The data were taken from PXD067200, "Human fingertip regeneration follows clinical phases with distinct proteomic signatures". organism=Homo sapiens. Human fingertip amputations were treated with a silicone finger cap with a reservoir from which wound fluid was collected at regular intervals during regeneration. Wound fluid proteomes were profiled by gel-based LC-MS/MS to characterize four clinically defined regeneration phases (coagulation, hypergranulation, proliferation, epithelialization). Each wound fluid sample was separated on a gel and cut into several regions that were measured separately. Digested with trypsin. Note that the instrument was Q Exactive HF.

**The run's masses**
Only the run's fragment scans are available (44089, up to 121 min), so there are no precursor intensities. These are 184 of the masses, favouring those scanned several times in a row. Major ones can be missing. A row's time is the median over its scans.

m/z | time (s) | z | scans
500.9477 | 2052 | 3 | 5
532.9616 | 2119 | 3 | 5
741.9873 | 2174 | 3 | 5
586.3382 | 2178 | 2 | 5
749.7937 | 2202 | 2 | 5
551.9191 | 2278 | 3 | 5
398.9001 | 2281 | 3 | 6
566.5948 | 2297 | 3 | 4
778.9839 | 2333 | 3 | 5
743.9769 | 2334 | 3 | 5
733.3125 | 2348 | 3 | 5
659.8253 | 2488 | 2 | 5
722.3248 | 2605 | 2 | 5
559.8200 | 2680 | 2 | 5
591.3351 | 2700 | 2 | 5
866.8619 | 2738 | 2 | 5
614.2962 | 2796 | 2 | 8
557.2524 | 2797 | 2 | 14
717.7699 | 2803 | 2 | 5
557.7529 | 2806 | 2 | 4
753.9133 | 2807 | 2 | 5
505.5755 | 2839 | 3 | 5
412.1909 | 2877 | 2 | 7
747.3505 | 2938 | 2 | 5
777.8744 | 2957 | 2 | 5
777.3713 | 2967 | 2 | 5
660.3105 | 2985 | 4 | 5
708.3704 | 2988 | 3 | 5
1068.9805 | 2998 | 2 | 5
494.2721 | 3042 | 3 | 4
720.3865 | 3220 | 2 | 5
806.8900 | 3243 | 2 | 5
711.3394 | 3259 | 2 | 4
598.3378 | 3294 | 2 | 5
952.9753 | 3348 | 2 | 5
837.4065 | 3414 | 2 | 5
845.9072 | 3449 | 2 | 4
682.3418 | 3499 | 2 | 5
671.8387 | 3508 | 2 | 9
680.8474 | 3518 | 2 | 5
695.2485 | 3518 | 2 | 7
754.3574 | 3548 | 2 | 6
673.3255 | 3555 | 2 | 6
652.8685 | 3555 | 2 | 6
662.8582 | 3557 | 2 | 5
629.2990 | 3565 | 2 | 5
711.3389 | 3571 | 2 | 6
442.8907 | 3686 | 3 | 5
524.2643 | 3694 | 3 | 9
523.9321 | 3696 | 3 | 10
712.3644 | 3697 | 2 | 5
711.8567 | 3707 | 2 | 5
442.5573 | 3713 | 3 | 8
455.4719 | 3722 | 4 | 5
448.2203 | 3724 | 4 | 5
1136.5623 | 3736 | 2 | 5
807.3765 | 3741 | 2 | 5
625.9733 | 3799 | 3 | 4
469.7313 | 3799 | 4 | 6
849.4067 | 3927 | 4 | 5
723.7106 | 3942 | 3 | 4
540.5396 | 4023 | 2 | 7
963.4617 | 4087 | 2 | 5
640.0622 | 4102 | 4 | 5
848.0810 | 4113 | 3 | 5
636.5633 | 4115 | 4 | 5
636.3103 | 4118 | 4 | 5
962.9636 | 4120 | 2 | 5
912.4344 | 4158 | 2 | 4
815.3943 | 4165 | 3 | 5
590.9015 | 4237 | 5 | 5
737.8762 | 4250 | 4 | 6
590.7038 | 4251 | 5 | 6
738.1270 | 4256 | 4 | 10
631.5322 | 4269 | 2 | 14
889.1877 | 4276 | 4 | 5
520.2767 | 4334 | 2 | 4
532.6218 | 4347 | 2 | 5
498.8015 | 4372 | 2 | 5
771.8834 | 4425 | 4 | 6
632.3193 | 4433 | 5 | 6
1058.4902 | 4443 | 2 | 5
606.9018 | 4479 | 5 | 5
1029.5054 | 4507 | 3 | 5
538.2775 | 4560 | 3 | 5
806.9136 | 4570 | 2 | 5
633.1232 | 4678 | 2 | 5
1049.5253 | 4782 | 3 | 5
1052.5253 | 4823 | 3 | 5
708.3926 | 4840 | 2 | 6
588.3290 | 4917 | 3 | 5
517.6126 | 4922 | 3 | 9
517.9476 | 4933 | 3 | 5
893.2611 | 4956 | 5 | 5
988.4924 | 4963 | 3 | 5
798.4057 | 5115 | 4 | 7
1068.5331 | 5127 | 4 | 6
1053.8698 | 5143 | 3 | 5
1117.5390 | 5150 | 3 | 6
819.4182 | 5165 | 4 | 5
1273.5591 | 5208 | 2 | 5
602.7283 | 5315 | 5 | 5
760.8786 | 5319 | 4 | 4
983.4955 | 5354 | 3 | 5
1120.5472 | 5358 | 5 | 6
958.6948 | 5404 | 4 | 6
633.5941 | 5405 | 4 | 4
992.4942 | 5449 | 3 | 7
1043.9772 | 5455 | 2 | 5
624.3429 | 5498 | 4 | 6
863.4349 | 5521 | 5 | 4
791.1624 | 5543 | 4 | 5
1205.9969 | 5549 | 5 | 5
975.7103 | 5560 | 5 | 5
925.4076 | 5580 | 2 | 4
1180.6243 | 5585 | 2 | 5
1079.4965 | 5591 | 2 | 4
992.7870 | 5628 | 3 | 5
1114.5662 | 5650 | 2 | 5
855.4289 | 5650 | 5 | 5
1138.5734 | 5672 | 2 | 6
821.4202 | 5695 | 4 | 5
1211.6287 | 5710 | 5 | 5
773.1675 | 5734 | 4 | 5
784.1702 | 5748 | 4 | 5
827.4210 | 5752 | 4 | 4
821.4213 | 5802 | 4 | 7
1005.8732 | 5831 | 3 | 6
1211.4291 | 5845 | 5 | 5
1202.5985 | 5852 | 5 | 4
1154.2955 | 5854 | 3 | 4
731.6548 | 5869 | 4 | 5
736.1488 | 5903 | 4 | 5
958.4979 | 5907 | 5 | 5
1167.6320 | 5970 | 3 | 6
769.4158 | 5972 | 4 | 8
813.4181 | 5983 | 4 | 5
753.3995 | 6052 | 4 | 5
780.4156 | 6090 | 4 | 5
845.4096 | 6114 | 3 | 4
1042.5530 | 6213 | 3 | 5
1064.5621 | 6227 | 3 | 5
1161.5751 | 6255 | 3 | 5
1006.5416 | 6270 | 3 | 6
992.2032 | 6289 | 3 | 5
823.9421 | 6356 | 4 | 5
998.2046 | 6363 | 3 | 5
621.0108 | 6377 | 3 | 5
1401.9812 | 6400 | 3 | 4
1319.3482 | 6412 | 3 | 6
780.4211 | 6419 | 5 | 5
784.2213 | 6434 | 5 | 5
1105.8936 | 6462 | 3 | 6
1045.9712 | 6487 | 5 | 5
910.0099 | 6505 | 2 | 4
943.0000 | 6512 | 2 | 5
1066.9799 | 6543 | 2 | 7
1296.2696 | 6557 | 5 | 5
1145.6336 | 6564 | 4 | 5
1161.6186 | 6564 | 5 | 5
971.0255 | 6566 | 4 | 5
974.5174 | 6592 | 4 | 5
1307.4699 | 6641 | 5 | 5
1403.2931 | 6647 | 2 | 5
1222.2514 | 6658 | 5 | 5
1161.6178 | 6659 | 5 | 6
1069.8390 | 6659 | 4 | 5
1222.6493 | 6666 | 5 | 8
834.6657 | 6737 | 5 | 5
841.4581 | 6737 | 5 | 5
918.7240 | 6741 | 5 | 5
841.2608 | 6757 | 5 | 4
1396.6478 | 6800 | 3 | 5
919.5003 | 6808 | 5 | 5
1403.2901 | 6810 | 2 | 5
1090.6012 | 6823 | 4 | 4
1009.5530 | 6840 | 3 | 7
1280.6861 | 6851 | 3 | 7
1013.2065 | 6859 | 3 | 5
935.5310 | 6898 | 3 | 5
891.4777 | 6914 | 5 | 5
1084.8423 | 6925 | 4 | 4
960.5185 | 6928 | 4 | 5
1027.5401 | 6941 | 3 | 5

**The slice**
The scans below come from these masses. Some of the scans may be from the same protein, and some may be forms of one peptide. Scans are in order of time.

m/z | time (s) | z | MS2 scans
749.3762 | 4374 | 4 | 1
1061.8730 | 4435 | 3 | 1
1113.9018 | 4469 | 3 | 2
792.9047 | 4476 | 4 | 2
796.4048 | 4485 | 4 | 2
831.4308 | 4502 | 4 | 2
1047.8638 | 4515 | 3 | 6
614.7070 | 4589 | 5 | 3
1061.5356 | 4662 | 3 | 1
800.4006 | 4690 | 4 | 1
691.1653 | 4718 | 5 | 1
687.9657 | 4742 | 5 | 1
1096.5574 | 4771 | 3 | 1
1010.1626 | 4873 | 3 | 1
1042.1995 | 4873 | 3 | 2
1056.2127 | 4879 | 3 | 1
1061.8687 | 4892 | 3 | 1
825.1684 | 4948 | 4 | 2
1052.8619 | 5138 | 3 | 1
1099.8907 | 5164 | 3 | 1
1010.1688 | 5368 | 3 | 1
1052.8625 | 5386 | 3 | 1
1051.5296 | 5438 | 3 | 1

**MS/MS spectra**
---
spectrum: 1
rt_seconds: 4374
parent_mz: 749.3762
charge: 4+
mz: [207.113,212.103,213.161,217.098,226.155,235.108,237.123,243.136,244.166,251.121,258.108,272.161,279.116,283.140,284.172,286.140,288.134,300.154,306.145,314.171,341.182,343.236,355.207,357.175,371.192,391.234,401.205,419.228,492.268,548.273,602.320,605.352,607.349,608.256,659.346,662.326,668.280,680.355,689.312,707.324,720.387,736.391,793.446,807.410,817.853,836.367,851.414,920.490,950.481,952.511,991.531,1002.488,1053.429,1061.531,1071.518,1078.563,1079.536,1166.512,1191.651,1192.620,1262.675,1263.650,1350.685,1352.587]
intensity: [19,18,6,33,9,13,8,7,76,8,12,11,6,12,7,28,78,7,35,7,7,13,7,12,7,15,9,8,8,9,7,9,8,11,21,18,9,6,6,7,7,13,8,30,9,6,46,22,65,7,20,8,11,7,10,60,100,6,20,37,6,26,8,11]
Matched peaks: 284.172 = y2 +HK; 355.207 = y3 +A; 492.268 = y4 +H; 605.352 = y5 +L; 720.387 = y6 +D; 807.410 = y7 +S; 920.490 = y8 +L; 991.531 = y9 +A; 1078.563 = y10 +S; 1191.651 = y11 +L; 1262.675 = y12 +A; 1079.536 = y20^2; 286.140 = b3 +VAD; 357.175 = b4 +A; 1002.488 = b20^2; 1061.531 = y10-17; 680.355 = y13-17^2; 258.108 = internal ADA; 272.161 = internal ALS; 283.140 = internal PNA; 300.154 = internal DAL; 371.192 = internal ADAL
Assignment: VADALT[-18.0106]NAVAHVDDM[+15.9949]PNALSALSDLHAHK
Match probability: 40%
Other possibilities: VADALTNAVAHVD[-18.0106]DM[+15.9949]PNALSALSDLHAHK (confidence 20%); VADALTNAVAHVDD[-18.0106]M[+15.9949]PNALSALSDLHAHK (confidence 20%)

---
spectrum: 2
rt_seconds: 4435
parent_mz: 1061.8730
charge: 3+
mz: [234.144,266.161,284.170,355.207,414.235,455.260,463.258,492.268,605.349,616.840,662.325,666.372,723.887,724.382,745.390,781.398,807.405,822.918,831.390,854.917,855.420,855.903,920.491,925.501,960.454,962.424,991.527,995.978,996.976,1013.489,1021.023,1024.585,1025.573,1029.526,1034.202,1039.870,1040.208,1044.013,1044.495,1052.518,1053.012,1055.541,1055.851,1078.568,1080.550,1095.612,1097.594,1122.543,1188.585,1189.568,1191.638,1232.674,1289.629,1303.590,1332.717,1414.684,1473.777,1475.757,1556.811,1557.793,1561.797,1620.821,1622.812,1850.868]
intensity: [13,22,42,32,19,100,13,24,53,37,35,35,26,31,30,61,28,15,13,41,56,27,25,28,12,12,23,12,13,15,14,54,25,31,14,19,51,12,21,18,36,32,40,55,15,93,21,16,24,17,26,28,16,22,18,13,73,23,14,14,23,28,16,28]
Matched peaks: nothing assigned
Assignment: no peptide assigned

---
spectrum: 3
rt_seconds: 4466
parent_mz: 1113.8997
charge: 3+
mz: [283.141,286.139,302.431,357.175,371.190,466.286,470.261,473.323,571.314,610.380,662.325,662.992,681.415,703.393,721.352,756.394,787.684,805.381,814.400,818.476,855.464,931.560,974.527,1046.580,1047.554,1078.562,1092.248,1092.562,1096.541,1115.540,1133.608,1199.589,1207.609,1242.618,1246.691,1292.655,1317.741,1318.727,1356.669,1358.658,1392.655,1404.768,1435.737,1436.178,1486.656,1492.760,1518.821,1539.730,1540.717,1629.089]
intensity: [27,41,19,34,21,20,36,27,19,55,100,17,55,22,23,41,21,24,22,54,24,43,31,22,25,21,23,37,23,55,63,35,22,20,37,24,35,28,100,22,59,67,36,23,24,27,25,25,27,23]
Matched peaks: 1047.554 = y8; 1318.727 = y11 +ALS; 703.393 = y12^2 +S; 1518.821 = y13 +L; 1207.609 = y21^2; 1292.655 = y23^2 +VA; 1435.737 = y26^2 +TNA; 286.139 = b3 +VAD; 357.175 = b4 +A; 470.261 = b5 +L; 571.314 = b6 +T; 756.394 = b8 +NA; 855.464 = b9 +V; 1392.655 = b14; 1539.730 = b15 +M[+15.9949]; 1356.669 = b27-17^2; 1092.562 = precursor-64^3; 283.141 = internal PNA
Assignment: VADALTNAVAHVDDM[+15.9949]PNALSALSDLHAHK[+58.0055]LR
Match probability: 30%
Other possibilities: -

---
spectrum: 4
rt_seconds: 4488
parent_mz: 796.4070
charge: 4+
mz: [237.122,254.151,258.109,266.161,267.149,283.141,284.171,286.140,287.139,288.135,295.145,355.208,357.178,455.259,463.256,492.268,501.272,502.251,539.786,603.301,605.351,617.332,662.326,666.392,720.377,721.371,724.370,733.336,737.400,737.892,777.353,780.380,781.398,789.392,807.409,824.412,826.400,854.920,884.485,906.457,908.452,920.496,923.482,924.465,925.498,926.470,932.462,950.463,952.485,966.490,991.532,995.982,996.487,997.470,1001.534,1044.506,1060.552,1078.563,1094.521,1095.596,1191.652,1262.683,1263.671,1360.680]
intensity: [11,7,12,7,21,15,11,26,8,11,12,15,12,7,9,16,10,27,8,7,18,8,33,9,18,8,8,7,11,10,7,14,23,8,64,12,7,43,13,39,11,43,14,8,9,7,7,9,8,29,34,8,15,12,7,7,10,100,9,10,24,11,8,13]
Matched peaks: nothing assigned
Assignment: no confident match

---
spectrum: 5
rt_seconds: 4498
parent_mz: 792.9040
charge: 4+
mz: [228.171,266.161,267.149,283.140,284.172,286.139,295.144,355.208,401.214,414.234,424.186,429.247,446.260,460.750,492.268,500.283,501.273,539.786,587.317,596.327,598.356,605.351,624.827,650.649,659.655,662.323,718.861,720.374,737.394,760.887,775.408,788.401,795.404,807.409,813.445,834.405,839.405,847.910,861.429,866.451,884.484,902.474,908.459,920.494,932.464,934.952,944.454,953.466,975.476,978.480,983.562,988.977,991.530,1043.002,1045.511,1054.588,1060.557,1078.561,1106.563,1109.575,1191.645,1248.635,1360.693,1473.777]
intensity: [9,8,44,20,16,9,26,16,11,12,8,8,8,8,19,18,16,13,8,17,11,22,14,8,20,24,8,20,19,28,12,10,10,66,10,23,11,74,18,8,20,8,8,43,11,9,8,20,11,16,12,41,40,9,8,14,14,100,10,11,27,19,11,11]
Matched peaks: nothing assigned
Assignment: unassigned

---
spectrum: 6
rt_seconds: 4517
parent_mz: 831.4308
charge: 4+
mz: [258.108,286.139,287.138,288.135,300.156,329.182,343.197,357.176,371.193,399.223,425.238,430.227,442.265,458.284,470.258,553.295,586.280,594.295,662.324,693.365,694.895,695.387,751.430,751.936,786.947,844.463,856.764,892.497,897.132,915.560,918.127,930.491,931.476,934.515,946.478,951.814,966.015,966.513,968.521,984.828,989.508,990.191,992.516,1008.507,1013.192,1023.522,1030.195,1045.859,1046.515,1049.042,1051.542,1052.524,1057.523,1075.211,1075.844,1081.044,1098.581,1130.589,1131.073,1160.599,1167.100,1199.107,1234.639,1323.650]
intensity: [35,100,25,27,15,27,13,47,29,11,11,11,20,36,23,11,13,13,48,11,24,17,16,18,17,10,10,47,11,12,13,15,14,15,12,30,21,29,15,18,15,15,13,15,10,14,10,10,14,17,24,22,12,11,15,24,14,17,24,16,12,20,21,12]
Matched peaks: 966.015 = y17^2; 1023.522 = y18^2 +D; 1081.044 = y19^2 +D; 1130.589 = y20^2 +V; 1199.107 = y21^2 +H; 1234.639 = y22^2 +A; 918.127 = y25^3 +NAV; 951.814 = y26^3 +T; 989.508 = y27^3 +L; 1013.192 = y28^3 +A; 1051.542 = y29^3 +D; 1075.211 = y30^3 +A; 286.139 = b3 +VAD; 357.176 = b4 +A; 470.258 = b5 +L; 553.295 = b6-18; 1046.515 = b11-17; 329.182 = a4; 442.265 = a5; 258.108 = internal ADA; 300.156 = internal DAL; 343.197 = internal ALSA; 371.193 = internal ADAL; 966.513 = y17^2 iso1
Assignment: VADALTNAVAHVDDMPNALSALSDLH[+57.0215]AHKLR
Match probability: 10%
Other possibilities: VADALTNAVAHVDDMPNALSALSDLHAH[+57.0215]KLR (confidence 10%); VADALTNAVAHVDDMPNALSALSDLHAHK[+57.0215]LR (confidence 10%)

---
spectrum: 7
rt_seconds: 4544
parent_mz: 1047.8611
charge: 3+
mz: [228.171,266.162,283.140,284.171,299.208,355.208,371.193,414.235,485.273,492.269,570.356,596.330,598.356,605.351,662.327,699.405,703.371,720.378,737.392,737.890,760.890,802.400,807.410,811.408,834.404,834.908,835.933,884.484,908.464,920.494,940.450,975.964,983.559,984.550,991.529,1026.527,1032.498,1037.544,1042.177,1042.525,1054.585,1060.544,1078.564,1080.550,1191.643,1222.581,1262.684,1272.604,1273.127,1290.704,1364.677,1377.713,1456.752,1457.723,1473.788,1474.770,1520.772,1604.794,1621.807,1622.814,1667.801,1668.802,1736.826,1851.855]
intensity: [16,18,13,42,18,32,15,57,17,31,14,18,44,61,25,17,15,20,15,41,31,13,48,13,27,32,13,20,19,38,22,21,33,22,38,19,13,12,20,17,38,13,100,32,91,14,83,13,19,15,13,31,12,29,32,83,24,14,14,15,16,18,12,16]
Matched peaks: 284.171 = y2 +HK; 355.208 = y3 +A; 492.269 = y4 +H; 605.351 = y5 +L; 720.378 = y6 +D; 807.410 = y7 +S; 920.494 = y8 +L; 991.529 = y9 +A; 1078.564 = y10 +S; 1262.684 = y12 +AL; 1377.713 = y13 +N[+0.9840]; 1474.770 = y14 +P; 737.890 = y14^2; 1621.807 = y15 +M[+15.9949]; 811.408 = y15^2; 1736.826 = y16 +D; 1851.855 = y17 +D; 1272.604 = y24^2; 1364.677 = y26^2 +AL; 1457.723 = y28^2 +AD; 228.171 = b2 +KV; 299.208 = b3 +A; 414.235 = b4 +D; 485.273 = b5 +A; 598.356 = b6 +L; 699.405 = b7 +T; 884.484 = b9 +NA; 983.559 = b10 +V; 1054.585 = b11 +A; 1191.643 = b12 +H; 596.330 = b12^2; 1290.704 = b13 +V; 703.371 = b14^2 +D; 1520.772 = b15 +D; 760.890 = b15^2; 1667.801 = b16 +M[+15.9949]; 834.404 = b16^2; 940.450 = b18^2 +PN[+0.9840]; 975.964 = b19^2 +A; 1032.498 = b20^2 +L; 266.162 = y2-18; 1060.544 = y10-18; 1456.752 = y14-18; 1604.794 = y15-17; 802.400 = y15-18^2; 1026.527 = precursor-64^3; 1042.177 = precursor-17^3; 371.193 = internal ADAL; 834.908 = b16^2 iso1; 1622.814 = y15 iso1; 1668.802 = b16 iso1
Assignment: KVADALTNAVAHVDDM[+15.9949]PN[+0.9840]ALSALSDLHAHK
Match probability: 99%
Other possibilities: -

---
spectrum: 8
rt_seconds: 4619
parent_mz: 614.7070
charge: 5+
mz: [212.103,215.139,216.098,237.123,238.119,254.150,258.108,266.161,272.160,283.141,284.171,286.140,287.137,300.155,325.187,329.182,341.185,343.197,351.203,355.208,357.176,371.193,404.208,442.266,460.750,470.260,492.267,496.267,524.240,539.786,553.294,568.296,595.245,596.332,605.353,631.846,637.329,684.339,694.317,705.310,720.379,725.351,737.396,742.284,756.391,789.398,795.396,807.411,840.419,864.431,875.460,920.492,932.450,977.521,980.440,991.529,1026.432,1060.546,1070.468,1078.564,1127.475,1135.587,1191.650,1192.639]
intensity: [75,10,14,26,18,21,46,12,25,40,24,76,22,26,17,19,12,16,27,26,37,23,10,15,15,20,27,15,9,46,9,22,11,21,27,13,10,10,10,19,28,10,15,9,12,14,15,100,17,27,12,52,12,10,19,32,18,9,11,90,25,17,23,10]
Matched peaks: 284.171 = y2 +HK; 355.208 = y3 +A; 492.267 = y4 +H; 605.353 = y5 +L; 720.379 = y6 +D; 807.411 = y7 +S; 404.208 = y7^2; 920.492 = y8 +L; 460.750 = y8^2; 991.529 = y9 +A; 496.267 = y9^2; 1078.564 = y10 +S; 539.786 = y10^2; 1191.650 = y11 +L; 596.332 = y11^2; 631.846 = y12^2 +A; 737.396 = y14^2 +PN; 286.140 = b3 +VAD; 357.176 = b4 +A; 470.260 = b5 +L; 756.391 = b8 +TNA; 725.351 = b14^2; 266.161 = y2-18; 789.398 = y7-18; 1060.546 = y10-18; 553.294 = b6-18; 329.182 = a4; 442.266 = a5; 212.103 = internal PN; 215.139 = internal LT; 216.098 = internal TN; 254.150 = internal ALS-18; 258.108 = internal ADA; 272.160 = internal ALS; 283.141 = internal PNA; 287.137 = internal TNA; 300.155 = internal DAL; 343.197 = internal ALSA; 371.193 = internal ADAL
Assignment: VADALTNAVAH[+57.0215]VDDM[+15.9949]PNALSALSDLHAHK
Match probability: 45%
Other possibilities: VADALTNAVAHVD[+57.0215]DM[+15.9949]PNALSALSDLHAHK (confidence 10%); VADALTNAVAHVDD[+57.0215]M[+15.9949]PNALSALSDLHAHK (confidence 10%)

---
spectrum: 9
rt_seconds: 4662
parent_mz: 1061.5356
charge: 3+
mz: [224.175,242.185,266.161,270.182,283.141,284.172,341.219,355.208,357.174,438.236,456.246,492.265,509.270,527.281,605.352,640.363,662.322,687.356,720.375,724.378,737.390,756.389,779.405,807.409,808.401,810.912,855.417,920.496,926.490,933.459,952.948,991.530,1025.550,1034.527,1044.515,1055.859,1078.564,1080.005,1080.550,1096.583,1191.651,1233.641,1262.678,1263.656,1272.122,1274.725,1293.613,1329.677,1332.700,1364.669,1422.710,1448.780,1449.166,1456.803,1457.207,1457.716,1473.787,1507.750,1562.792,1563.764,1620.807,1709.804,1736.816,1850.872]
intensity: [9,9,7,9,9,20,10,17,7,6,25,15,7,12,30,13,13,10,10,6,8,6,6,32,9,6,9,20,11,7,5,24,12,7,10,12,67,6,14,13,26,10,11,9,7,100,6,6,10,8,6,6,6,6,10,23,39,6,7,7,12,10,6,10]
Compared with scan 7, the neutral mass is about 41.02 Da heavier. The peaks in common include scan 7's y4, y5, y6, y7, y8, y9, y10 and y12.
Matched peaks: 284.172 = y2 +HK; 355.208 = y3 +A; 492.265 = y4 +H; 605.352 = y5 +L; 720.375 = y6 +D; 807.409 = y7 +S; 920.496 = y8 +L; 991.530 = y9 +A; 1078.564 = y10 +S; 1191.651 = y11 +L; 1262.678 = y12 +A; 1473.787 = y14 +PN; 737.390 = y14^2; 1620.807 = y15 +M[+15.9949]; 810.912 = y15^2; 1850.872 = y17 +DD; 1272.122 = y24^2; 1457.207 = y28^2; 270.182 = b2 +[+42.0106]-KV; 341.219 = b3 +A; 456.246 = b4 +D; 527.281 = b5 +A; 640.363 = b6 +L; 926.490 = b9 +TNA; 1025.550 = b10 +V; 1096.583 = b11 +A; 1233.641 = b12 +H; 724.378 = b14^2 +VD; 1562.792 = b15 +D; 1709.804 = b16 +M[+15.9949]; 855.417 = b16^2; 266.161 = y2-18; 438.236 = b4-18; 509.270 = b5-18; 1044.515 = b20-17^2; 242.185 = a2; 1055.859 = precursor-17^3; 283.141 = internal PNA; 357.174 = internal VADA; 1457.716 = y28^2 iso1
Assignment: [+42.0106]-KVADALTNAVAHVDDM[+15.9949]PNALSALSDLHAHK
Match probability: 85%
Other possibilities: -

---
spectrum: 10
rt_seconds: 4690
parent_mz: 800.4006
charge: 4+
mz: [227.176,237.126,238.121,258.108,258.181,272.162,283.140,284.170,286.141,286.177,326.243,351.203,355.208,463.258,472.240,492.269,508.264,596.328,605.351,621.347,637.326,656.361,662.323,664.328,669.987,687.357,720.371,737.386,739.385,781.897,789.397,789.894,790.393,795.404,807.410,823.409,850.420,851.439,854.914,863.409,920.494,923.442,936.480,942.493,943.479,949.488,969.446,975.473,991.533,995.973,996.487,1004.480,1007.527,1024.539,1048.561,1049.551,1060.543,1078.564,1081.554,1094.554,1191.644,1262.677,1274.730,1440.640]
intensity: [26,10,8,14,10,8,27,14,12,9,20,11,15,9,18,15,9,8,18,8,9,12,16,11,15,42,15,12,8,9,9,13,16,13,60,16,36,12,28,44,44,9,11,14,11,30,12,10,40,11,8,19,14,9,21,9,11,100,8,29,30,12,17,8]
Against scan 9, the neutral mass is about 15.99 Da heavier. Shared peaks include scan 9's y6, y7, y8, y9, y10, y11, y12 and y14^2. Shifted by that mass, divided by the ion's charge: that scan's b2 to 286.177, b4 to 472.240, b6 to 656.361, b9 to 942.493, b16^2 to 863.409.
Matched peaks: 284.170 = y2 +HK; 355.208 = y3 +A; 492.269 = y4 +H; 605.351 = y5 +L; 720.371 = y6 +D; 807.410 = y7 +S; 920.494 = y8 +L; 991.533 = y9 +A; 1078.564 = y10 +S; 1191.644 = y11 +L; 596.328 = y11^2; 1262.677 = y12 +A; 737.386 = y14^2 +PN; 975.473 = y18^2; 286.177 = b2 +K[+58.0055]V; 472.240 = b4 +AD; 656.361 = b6 +AL; 942.493 = b9 +TNA; 789.894 = b15^2; 863.409 = b16^2 +M[+15.9949]; 1004.480 = b19^2 +PNA; 669.987 = b19^3; 238.121 = y4-17^2; 789.397 = y7-18; 790.393 = y7-17; 1060.543 = y10-18; 943.479 = y18-64^2; 1024.539 = b10-17; 995.973 = b19-17^2; 258.181 = a2; 258.108 = internal ADA; 272.162 = internal ALS; 283.140 = internal PNA; 286.141 = internal VAD
Assignment: K[+58.0055]VADALTNAVAHVDDM[+15.9949]PNALSALSDLHAHK
Match probability: 70%
Other possibilities: -

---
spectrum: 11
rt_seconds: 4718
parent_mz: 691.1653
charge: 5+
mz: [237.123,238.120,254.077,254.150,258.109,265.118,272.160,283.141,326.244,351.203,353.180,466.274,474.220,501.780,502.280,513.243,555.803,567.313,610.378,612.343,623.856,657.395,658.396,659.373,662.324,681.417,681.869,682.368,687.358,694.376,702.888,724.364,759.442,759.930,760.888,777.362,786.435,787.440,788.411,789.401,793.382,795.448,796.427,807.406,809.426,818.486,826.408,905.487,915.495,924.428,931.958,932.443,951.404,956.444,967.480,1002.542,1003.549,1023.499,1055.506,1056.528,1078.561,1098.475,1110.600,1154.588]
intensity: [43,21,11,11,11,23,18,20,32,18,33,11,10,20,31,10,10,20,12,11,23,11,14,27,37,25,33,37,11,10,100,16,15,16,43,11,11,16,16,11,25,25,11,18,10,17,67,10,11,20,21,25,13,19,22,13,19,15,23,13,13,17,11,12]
Matched peaks: nothing assigned
Assignment: unassigned

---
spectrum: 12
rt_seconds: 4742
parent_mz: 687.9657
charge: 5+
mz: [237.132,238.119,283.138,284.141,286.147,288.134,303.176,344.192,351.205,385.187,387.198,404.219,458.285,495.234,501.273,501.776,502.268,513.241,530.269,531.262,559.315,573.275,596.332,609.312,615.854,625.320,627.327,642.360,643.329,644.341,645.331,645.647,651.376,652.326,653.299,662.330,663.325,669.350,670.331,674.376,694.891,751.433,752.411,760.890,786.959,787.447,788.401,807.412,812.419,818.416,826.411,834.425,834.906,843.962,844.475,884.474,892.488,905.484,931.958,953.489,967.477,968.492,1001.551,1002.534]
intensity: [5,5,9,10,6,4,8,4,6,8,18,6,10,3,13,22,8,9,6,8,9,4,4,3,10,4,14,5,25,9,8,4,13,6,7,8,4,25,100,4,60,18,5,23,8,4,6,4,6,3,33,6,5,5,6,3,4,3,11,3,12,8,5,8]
Matched peaks: 787.447 = y14^2; 844.475 = y15^2 +N; 818.416 = y22^3; 884.474 = b9; 596.332 = b12^2 +VAH; 760.890 = b15^2 +VDD; 826.411 = b16^2 +M; 931.958 = b18^2 +PN; 967.477 = b19^2 +A
Assignment: KVADALTNAVAHVDDMPNALSALSDLHAHK[+42.0106]LR
Match probability: 30%
Other possibilities: -

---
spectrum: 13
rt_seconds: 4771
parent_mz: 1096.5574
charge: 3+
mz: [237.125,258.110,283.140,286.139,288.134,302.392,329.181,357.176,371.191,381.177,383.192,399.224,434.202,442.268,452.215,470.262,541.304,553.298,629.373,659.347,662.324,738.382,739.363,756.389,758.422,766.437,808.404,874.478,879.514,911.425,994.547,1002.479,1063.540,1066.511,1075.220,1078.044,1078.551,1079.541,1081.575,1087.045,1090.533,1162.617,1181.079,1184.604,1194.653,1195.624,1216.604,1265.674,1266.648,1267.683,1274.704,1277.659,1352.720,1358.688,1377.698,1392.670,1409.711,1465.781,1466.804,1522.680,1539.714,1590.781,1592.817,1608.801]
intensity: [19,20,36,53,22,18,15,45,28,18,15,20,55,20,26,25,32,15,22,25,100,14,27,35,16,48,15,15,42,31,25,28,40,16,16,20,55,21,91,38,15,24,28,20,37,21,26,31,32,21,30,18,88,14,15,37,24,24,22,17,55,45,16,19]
Matched peaks: 1266.648 = y23^2; 1409.711 = y26^2 +TNA; 286.139 = b3 +VAD; 357.176 = b4 +A; 470.262 = b5 +L; 756.389 = b8 +TNA; 1063.540 = b11 +VAH; 1162.617 = b12 +V; 1277.659 = b13 +D; 1392.670 = b14 +D; 1194.653 = y10-17; 1265.674 = y11-17; 1352.720 = y12-17; 1465.781 = y13-17; 874.478 = y16-17^2; 553.298 = b6-18; 738.382 = b8-18; 739.363 = b8-17; 1087.045 = b22-17^2; 329.181 = a4; 442.268 = a5; 1090.533 = precursor-18^3; 258.110 = internal ADA; 283.140 = internal PNA; 371.191 = internal ADAL
Assignment: VADALTNAVAHVDDMPNALSALSDLHAHKLR and a sodium ion in place of a proton (+21.982 Da), position not fixed by the fragments
Match probability: 40%
Other possibilities: -

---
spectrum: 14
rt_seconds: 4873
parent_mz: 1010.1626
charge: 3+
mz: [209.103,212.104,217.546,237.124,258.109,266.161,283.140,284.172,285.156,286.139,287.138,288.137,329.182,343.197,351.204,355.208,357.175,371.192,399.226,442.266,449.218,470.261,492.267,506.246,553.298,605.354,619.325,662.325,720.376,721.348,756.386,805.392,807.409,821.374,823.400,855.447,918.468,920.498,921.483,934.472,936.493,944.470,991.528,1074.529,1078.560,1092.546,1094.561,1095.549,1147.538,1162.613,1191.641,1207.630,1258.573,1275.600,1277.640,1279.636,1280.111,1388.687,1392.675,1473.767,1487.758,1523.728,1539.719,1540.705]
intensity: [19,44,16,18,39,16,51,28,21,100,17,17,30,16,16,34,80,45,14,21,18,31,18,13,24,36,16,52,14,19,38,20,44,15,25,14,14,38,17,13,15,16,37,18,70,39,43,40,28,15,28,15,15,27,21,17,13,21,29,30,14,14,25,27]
Matched peaks: nothing assigned
Assignment: unassigned

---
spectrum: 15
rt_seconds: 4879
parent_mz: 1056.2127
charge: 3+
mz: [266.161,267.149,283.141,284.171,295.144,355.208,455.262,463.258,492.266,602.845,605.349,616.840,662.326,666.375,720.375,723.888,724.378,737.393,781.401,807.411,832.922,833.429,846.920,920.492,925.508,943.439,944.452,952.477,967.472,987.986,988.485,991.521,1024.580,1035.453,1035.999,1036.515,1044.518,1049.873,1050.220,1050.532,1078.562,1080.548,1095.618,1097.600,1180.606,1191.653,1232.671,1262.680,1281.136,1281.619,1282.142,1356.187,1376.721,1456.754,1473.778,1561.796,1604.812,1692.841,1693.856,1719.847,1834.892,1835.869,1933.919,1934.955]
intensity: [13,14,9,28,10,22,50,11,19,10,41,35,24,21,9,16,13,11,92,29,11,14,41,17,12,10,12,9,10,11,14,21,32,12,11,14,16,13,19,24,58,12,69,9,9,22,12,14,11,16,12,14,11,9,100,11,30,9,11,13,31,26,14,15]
Compared with scan 9, the neutral mass is about 15.97 Da lighter. Shared peaks include that scan's y7, y8, y9, y10, y11, y12, y14 and y14^2. Shifted by that mass: that scan's b16 to 1693.856, y15 to 1604.812, y17 to 1834.892.
Matched peaks: 284.171 = y2 +HK; 355.208 = y3 +A; 492.266 = y4 +H; 605.349 = y5 +L; 720.375 = y6 +D; 807.411 = y7 +S; 920.492 = y8 +L; 991.521 = y9 +A; 1078.562 = y10 +S; 1191.653 = y11 +L; 1262.680 = y12 +A; 1376.721 = y13 +N; 1473.778 = y14 +P; 737.393 = y14^2; 1604.812 = y15 +M; 1719.847 = y16 +D; 1834.892 = y17 +D; 1933.919 = y18 +V; 967.472 = y18^2; 1035.999 = y19^2 +H; 1356.187 = y26^2; 1693.856 = b16; 988.485 = b19^2 +PNA; 1180.606 = b23^2; 266.161 = y2-18; 267.149 = y2-17; 1456.754 = y14-17; 455.262 = b9-17^2; 944.452 = b18-17^2; 1036.515 = b20-17^2; 1050.220 = precursor-18^3; 1050.532 = precursor-17^3; 283.141 = internal PNA
Assignment: K[+42.0470]VADALTNAVAHVDDMPNALSALSDLHAHK
Match probability: 80%
Other possibilities: -

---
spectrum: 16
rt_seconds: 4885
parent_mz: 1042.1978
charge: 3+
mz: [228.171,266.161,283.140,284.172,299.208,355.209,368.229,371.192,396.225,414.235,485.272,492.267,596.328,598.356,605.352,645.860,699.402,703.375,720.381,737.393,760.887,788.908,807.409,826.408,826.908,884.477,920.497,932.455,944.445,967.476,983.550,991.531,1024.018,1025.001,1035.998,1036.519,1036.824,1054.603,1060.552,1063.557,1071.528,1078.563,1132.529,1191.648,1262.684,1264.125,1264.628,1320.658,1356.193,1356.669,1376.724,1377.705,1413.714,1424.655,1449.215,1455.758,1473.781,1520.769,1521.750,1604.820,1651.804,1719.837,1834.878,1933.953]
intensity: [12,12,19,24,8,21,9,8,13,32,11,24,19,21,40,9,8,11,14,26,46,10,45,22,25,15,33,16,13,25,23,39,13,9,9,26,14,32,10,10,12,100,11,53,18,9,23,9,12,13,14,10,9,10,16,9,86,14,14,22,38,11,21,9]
Against scan 7, the neutral mass is about 16.99 Da lighter. Recurring here: that scan's y4, y5, y6, y7, y8, y9, y10 and y12. Moved by the same mass, divided by the ion's charge: that scan's b19^2 to 967.476, b20^2 to 1024.018, y15 to 1604.820, y16 to 1719.837, y17 to 1834.878.
Matched peaks: 284.172 = y2 +HK; 355.209 = y3 +A; 492.267 = y4 +H; 605.352 = y5 +L; 720.381 = y6 +D; 807.409 = y7 +S; 920.497 = y8 +L; 991.531 = y9 +A; 1078.563 = y10 +S; 1262.684 = y12 +AL; 1376.724 = y13 +N; 1473.781 = y14 +P; 737.393 = y14^2; 1604.820 = y15 +M; 1719.837 = y16 +D; 1834.878 = y17 +D; 1035.998 = y19^2 +HV; 1071.528 = y20^2 +A; 1264.125 = y24^2; 1320.658 = y25^2 +L; 1356.193 = y26^2 +A; 1449.215 = y28^2 +AD; 228.171 = b2 +KV; 299.208 = b3 +A; 414.235 = b4 +D; 485.272 = b5 +A; 598.356 = b6 +L; 699.402 = b7 +T; 884.477 = b9 +NA; 983.550 = b10 +V; 1191.648 = b12 +AH; 596.328 = b12^2; 645.860 = b13^2 +V; 703.375 = b14^2 +D; 1520.769 = b15 +D; 760.887 = b15^2; 1651.804 = b16 +M; 826.408 = b16^2; 1933.953 = b19 +PNA; 967.476 = b19^2; 1024.018 = b20^2 +L; 266.161 = y2-18; 1060.552 = y10-18; 1455.758 = y14-18; 396.225 = b4-18; 1036.519 = precursor-17^3; 283.140 = internal PNA; 371.192 = internal ADAL; 826.908 = b16^2 iso1; 1264.628 = y24^2 iso1
Assignment: KVADALTNAVAHVDDMPNALSALSDLHAHK
Match probability: 99%
Other possibilities: -

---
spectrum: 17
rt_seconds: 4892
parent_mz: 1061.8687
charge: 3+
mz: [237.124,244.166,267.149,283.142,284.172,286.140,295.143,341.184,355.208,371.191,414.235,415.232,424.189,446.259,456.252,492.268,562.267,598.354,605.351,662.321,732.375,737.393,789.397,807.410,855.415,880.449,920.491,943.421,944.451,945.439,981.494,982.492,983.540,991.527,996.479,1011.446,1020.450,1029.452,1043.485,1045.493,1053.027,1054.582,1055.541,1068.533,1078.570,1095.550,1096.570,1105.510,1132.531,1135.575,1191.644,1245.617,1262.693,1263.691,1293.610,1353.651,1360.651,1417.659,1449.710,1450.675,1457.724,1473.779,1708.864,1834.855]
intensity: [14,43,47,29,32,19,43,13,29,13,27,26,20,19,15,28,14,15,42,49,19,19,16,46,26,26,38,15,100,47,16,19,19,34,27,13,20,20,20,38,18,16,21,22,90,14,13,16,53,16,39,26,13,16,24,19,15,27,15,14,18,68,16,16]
Matched peaks: nothing assigned
Assignment: unknown

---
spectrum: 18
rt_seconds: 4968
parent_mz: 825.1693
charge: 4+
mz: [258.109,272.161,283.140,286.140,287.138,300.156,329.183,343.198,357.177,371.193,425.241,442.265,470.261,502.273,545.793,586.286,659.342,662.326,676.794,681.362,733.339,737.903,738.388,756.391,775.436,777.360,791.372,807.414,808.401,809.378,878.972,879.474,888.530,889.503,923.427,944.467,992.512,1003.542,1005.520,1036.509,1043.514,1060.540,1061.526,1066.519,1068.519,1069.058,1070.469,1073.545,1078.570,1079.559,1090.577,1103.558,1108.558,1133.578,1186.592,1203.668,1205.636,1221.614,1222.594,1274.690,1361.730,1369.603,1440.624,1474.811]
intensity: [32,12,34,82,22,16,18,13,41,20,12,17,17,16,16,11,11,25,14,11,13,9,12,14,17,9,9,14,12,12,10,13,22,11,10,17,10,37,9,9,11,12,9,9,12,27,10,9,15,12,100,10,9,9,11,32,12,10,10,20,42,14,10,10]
Matched peaks: 1060.540 = y19^2; 1186.592 = y21^2 +H[+15.9949]V; 286.140 = b3 +VAD; 357.177 = b4 +A; 470.261 = b5 +L; 756.391 = b8 +TNA; 329.183 = a4; 442.265 = a5
Assignment: VADALTNAVAH[+15.9949]VDDM[+15.9949]PNALSALSDLHAHKLR
Match probability: 10%
Other possibilities: VADALTNAVAHVDDM[+15.9949]PNALSALSDLH[+15.9949]AHKLR (confidence 5%); VADALTNAVAHVDDM[+15.9949]PNALSALSDLHAH[+15.9949]KLR (confidence 5%)

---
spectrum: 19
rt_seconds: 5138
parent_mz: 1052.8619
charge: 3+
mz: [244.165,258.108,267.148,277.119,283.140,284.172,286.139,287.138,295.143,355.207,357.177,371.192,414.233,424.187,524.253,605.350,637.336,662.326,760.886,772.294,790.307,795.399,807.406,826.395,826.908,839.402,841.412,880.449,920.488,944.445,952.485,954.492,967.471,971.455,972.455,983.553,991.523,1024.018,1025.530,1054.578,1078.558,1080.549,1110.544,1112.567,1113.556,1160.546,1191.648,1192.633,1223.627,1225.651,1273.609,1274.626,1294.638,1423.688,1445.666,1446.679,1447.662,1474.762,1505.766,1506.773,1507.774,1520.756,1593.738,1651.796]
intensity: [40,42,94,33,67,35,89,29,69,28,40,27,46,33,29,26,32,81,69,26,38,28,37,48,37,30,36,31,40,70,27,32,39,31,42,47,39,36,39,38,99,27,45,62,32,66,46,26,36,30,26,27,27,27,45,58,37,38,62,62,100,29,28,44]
Matched peaks: nothing assigned
Assignment: no peptide assigned

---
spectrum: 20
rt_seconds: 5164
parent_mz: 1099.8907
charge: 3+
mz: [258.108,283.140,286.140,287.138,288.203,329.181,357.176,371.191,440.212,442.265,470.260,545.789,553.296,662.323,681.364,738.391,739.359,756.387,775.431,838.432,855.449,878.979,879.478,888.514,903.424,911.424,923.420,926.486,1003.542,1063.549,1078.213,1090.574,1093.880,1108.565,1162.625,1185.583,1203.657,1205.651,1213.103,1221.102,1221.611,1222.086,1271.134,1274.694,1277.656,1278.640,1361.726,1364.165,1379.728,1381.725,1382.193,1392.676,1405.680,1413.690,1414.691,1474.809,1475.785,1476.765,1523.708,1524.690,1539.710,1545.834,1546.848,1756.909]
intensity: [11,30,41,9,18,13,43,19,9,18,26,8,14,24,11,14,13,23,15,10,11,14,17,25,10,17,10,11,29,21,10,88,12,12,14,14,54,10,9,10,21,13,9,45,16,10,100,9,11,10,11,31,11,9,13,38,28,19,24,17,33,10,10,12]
Matched peaks: 288.203 = y2 +LR; 1414.691 = y26^2; 286.140 = b3 +VAD; 357.176 = b4 +A; 470.260 = b5 +L; 756.387 = b8 +TNA; 855.449 = b9 +V; 926.486 = b10 +A; 1063.549 = b11 +H; 1162.625 = b12 +V; 1277.656 = b13 +D; 1392.676 = b14 +D; 1539.710 = b15 +M[+15.9949]; 911.424 = b18^2 +PNA; 1213.103 = y22-18^2; 553.296 = b6-18; 739.359 = b8-17; 838.432 = b9-17; 329.181 = a4; 442.265 = a5; 1093.880 = precursor-18^3; 258.108 = internal ADA; 283.140 = internal PNA; 371.191 = internal ADAL
Assignment: VADALTNAVAHVDDM[+15.9949]PNALSALSDLH[+15.9949]AHKLR
Match probability: 25%
Other possibilities: VADALTNAVAHVDDM[+15.9949]PNALSALSDLHAH[+15.9949]KLR (confidence 25%); VADALTNAVAHVDDMPNALSALSDLH[+15.9949]AH[+15.9949]KLR (confidence 20%)

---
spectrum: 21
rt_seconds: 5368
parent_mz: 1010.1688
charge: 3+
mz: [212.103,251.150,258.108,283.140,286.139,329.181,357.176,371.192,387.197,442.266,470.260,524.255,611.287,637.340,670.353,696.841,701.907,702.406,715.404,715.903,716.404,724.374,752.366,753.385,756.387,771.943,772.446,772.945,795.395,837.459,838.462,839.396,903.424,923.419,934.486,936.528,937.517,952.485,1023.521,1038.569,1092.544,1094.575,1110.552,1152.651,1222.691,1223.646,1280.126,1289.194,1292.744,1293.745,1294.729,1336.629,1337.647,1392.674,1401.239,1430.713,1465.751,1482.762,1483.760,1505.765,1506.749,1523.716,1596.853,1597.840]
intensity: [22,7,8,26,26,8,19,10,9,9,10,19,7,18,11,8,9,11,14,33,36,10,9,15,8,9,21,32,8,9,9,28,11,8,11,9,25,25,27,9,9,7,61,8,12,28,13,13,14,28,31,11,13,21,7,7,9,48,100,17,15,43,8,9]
Matched peaks: 524.255 = y4; 637.340 = y5 +L; 752.366 = y6 +D; 839.396 = y7 +S; 952.485 = y8 +L; 1023.521 = y9 +A; 1110.552 = y10 +S; 1223.646 = y11 +L; 1505.765 = y14 +PNA; 753.385 = y14^2; 286.139 = b3 +VAD; 357.176 = b4 +A; 470.260 = b5 +L; 756.387 = b8 +TNA; 1392.674 = b14; 696.841 = b14^2; 1523.716 = b15 +M; 903.424 = b18^2 +PNA; 283.140 = y2-17; 1092.544 = y10-18; 329.181 = a4; 442.266 = a5; 212.103 = internal PN; 258.108 = internal ADA; 371.192 = internal ADAL
Assignment: VADALTNAVAHVDDMPNALSALSDLH[+15.9949]AH[+15.9949]K
Match probability: 40%
Other possibilities: -

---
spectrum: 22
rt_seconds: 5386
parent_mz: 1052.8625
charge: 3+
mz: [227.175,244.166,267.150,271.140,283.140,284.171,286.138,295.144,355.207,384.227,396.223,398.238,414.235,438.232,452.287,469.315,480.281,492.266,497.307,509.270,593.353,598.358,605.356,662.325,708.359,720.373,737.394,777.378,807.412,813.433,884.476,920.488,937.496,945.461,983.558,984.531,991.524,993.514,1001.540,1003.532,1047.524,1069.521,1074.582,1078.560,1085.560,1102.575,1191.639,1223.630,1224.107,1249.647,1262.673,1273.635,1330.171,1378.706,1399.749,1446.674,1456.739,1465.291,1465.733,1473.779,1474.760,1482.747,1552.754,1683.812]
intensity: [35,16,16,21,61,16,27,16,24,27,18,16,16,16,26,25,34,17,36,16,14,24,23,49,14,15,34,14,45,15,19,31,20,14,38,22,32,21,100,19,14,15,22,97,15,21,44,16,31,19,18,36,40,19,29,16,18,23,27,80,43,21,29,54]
Matched peaks: nothing assigned
Assignment: none found

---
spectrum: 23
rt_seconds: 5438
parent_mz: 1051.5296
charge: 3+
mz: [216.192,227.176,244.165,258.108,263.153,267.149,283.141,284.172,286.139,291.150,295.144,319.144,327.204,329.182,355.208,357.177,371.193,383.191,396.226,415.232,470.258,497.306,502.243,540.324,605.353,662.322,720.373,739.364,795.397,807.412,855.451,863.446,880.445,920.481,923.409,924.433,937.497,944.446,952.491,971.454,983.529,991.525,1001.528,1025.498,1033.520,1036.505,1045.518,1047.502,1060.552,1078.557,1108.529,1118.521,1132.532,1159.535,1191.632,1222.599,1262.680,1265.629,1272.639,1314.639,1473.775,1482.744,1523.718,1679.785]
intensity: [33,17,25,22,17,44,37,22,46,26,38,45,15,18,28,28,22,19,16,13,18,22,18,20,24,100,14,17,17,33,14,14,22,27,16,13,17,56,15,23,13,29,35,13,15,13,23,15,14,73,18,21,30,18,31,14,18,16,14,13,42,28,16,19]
Matched peaks: 284.172 = y2 +HK; 355.208 = y3 +A; 605.353 = y5 +LH; 720.373 = y6 +D; 807.412 = y7 +S; 920.481 = y8 +L; 991.525 = y9 +A; 1078.557 = y10 +S; 1191.632 = y11 +L; 1262.680 = y12 +A; 1473.775 = y14 +PN; 327.204 = b3 +K[+27.9949]VA; 1679.785 = b16; 267.149 = y2-17; 1060.552 = y10-18; 1108.529 = b22-17^2; 1265.629 = b25-18^2; 1045.518 = precursor-18^3; 258.108 = internal ADA; 283.141 = internal PNA; 286.139 = internal VAD; 329.182 = internal LTN; 357.177 = internal VADA; 371.193 = internal ADAL; 396.226 = internal PNAL
Assignment: K[+27.9949]VADALTNAVAHVDDMPNALSALSDLHAHK
Match probability: 35%
Other possibilities: -

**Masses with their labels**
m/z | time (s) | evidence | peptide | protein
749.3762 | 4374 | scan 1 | VADALT[-18.0106]NAVAHVDDM[+15.9949]PNALSALSDLHAHK (only a guess) | HBA1 (or a close relative), if the peptide is right
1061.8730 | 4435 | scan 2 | unknown | -
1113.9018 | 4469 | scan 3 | VADALTNAVAHVDDM[+15.9949]PNALSALSDLHAHK[+58.0055]LR (only a guess) | HBA1 (or a close relative), if the peptide is right
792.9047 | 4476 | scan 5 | unknown | -
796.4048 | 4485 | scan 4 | unknown | -
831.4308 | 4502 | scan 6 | VADALTNAVAHVDDMPNALSALSDLH[+57.0215]AHKLR (only a guess) | HBA1 (or a close relative), if the peptide is right
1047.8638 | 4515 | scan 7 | KVADALTNAVAHVDDM[+15.9949]PN[+0.9840]ALSALSDLHAHK | HBA1 (or a close relative)
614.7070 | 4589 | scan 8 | VADALTNAVAH[+57.0215]VDDM[+15.9949]PNALSALSDLHAHK (only a guess) | HBA1 (or a close relative), if the peptide is right
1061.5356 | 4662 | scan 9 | [+42.0106]-KVADALTNAVAHVDDM[+15.9949]PNALSALSDLHAHK | HBA1 (or a close relative)
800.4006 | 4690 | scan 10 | K[+58.0055]VADALTNAVAHVDDM[+15.9949]PNALSALSDLHAHK (uncertain) | HBA1 (or a close relative), if the peptide is right
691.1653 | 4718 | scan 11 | unknown | -
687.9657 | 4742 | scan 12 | KVADALTNAVAHVDDMPNALSALSDLHAHK[+42.0106]LR (only a guess) | HBA1 (or a close relative), if the peptide is right
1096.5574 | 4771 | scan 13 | VADALTNAVAHVDDMPNALSALSDLHAHKLR + a sodium ion in place of a proton (+21.982 Da) (site open) (only a guess) | HBA1 (or a close relative), if the peptide is right
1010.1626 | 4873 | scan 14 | unknown | -
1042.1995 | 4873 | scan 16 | KVADALTNAVAHVDDMPNALSALSDLHAHK | HBA1 (or a close relative)
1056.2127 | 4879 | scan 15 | K[+42.0470]VADALTNAVAHVDDMPNALSALSDLHAHK (uncertain) | HBA1 (or a close relative), if the peptide is right
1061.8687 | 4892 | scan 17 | unknown | -
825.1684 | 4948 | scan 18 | VADALTNAVAH[+15.9949]VDDM[+15.9949]PNALSALSDLHAHKLR (only a guess) | HBA1 (or a close relative), if the peptide is right
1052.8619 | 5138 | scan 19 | unknown | -
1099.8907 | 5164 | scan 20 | VADALTNAVAHVDDM[+15.9949]PNALSALSDLH[+15.9949]AHKLR (only a guess) | HBA1 (or a close relative), if the peptide is right
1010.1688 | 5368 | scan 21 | VADALTNAVAHVDDMPNALSALSDLH[+15.9949]AH[+15.9949]K (only a guess) | HBA1 (or a close relative), if the peptide is right
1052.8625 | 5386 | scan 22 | unknown | -
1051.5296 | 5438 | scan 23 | K[+27.9949]VADALTNAVAHVDDMPNALSALSDLHAHK (only a guess) | HBA1 (or a close relative), if the peptide is right